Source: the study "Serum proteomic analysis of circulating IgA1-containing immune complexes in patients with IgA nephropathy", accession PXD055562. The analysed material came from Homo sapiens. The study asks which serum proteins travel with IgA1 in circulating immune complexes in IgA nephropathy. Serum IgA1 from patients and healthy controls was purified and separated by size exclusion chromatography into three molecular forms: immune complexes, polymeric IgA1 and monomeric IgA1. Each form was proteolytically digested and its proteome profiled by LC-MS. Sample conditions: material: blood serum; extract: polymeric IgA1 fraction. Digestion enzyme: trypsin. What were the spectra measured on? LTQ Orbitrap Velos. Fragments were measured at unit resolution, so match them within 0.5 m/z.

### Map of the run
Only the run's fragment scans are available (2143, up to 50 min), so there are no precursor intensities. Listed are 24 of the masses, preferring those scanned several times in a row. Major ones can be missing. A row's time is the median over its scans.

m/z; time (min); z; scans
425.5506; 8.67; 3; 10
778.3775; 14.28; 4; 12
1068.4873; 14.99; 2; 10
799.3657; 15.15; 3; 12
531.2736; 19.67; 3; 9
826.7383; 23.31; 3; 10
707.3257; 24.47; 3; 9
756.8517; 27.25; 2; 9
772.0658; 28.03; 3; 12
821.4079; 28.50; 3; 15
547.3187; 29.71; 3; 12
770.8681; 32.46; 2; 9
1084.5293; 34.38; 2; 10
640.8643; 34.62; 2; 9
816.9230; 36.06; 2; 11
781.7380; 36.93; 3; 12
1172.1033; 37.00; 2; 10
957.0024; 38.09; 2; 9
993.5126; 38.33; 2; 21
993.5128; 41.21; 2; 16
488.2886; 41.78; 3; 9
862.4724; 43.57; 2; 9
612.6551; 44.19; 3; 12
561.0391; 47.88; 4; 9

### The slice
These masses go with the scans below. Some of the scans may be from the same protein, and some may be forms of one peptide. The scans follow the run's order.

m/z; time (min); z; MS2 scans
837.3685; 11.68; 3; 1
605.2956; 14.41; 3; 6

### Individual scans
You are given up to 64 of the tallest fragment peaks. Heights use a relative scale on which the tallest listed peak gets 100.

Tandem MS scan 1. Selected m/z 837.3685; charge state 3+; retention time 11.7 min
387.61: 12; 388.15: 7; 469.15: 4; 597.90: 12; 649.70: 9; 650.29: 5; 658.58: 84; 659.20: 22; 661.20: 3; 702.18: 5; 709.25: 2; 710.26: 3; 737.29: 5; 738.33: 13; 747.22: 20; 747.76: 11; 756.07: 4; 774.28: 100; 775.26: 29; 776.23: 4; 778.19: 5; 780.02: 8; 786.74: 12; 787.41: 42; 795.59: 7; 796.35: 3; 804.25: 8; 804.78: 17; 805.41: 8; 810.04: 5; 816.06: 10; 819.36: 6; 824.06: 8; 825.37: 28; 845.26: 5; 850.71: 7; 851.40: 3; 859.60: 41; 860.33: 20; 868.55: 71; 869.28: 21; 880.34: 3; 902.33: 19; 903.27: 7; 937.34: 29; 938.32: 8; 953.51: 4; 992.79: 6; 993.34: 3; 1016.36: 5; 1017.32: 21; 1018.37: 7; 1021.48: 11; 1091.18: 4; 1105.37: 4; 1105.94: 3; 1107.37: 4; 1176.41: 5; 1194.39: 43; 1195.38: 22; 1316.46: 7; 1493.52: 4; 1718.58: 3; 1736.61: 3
Labelled peaks: 747.76 = y13++, 804.78 = y14++ +L, 1736.61 = y15+ +E, 868.55 = y15++, 1105.37 = y19++, 774.28 = b7+, 387.61 = b7++, 1016.36 = b9+ +EL, 845.26 = b15++, 902.33 = b16++ +I, 659.20 = a6+, 860.33 = y15-NH3++ or y15-H2O++, 775.26 = b7+ isotope
Shortlist:
1. QDGEKESELEPM[Oxidation]NGEIMDDSLK | leaning
2. QDGEKESELEPMNGEIM[Oxidation]DDSLK | doubtful
From: Soluble lamin-associated protein of 75 kDa (FAM169A, Q9Y6X4)

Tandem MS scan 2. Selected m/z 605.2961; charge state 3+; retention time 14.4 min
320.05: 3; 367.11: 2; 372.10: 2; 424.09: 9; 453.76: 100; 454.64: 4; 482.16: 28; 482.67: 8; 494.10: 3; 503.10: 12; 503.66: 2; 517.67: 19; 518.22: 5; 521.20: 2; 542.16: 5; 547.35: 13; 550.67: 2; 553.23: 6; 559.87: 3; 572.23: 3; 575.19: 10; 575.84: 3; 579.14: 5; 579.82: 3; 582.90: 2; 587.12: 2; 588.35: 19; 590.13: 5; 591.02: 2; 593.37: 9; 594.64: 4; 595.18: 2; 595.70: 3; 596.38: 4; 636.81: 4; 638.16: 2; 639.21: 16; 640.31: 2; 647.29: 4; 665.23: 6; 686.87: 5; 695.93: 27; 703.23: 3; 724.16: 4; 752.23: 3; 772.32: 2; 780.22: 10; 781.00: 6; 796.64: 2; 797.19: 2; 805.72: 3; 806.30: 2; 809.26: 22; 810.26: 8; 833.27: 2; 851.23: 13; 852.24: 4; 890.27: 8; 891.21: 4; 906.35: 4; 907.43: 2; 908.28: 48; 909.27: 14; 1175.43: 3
Labelled peaks: 482.67 = y8++, 593.37 = b5+, 503.10 = b10++, 547.35 = b15+++, 575.19 = b5-H2O+, 453.76 = b9++ or y7++
Shortlist:
1. EHLVNISGGPM[Oxidation]TYSHR | doubtful
From: Carbonic anhydrase-related protein 10 (CA10, Q9NS85), if the peptide is right

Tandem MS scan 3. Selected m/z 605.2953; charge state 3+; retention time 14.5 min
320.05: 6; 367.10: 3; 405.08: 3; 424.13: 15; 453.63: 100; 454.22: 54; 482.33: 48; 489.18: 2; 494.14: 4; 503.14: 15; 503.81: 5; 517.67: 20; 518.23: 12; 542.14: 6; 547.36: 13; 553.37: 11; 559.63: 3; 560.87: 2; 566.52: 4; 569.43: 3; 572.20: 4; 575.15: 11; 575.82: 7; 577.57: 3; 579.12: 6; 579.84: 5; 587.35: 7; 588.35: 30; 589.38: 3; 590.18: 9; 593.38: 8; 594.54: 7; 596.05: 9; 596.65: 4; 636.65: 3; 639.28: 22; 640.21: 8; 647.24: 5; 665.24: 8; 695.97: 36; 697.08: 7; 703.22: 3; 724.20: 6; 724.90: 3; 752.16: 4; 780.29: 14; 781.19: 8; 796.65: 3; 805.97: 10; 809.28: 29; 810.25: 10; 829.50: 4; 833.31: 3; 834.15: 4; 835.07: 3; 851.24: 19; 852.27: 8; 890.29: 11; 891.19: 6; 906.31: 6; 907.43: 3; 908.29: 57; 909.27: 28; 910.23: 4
Labelled peaks: 593.38 = b5+, 454.22 = b9++, 503.14 = b10++ +P, 547.36 = b15+++, 890.29 = y7-NH3+, 575.15 = b5-H2O+, 891.19 = y7-NH3+ isotope
Shortlist:
1. EHLVNISGGPM[Oxidation]TYSHR | leaning
From: Carbonic anhydrase-related protein 10 (CA10, Q9NS85), if the peptide is right

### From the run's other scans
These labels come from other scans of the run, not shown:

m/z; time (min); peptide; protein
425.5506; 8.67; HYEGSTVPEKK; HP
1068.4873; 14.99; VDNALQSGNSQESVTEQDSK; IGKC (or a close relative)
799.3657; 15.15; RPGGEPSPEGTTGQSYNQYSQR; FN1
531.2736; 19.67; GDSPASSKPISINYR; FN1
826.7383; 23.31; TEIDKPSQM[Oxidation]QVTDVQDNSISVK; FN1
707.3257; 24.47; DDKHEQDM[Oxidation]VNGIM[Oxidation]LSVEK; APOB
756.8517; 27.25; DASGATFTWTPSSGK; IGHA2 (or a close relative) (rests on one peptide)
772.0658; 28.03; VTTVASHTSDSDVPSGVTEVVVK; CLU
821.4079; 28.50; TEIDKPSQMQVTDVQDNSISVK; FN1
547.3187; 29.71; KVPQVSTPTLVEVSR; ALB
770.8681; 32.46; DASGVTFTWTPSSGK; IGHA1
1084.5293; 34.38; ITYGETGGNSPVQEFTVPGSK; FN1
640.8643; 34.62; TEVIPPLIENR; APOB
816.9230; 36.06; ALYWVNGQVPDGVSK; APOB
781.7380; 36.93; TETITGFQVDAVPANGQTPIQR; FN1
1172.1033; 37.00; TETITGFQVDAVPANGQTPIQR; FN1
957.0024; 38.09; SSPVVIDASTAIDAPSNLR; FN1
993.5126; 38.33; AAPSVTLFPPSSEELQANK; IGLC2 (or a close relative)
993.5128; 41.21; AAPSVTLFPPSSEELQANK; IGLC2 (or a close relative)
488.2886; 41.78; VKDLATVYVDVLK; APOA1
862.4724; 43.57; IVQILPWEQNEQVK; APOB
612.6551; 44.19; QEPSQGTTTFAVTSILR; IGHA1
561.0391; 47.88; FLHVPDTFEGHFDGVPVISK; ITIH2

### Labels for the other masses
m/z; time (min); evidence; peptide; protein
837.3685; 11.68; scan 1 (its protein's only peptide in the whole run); QDGEKESELEPM[Oxidation]NGEIMDDSLK (site uncertain); FAM169A (rests on one peptide)
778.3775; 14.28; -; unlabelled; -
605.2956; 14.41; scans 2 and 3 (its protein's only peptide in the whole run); EHLVNISGGPM[Oxidation]TYSHR (uncertain); CA10, if the peptide is right (rests on one peptide)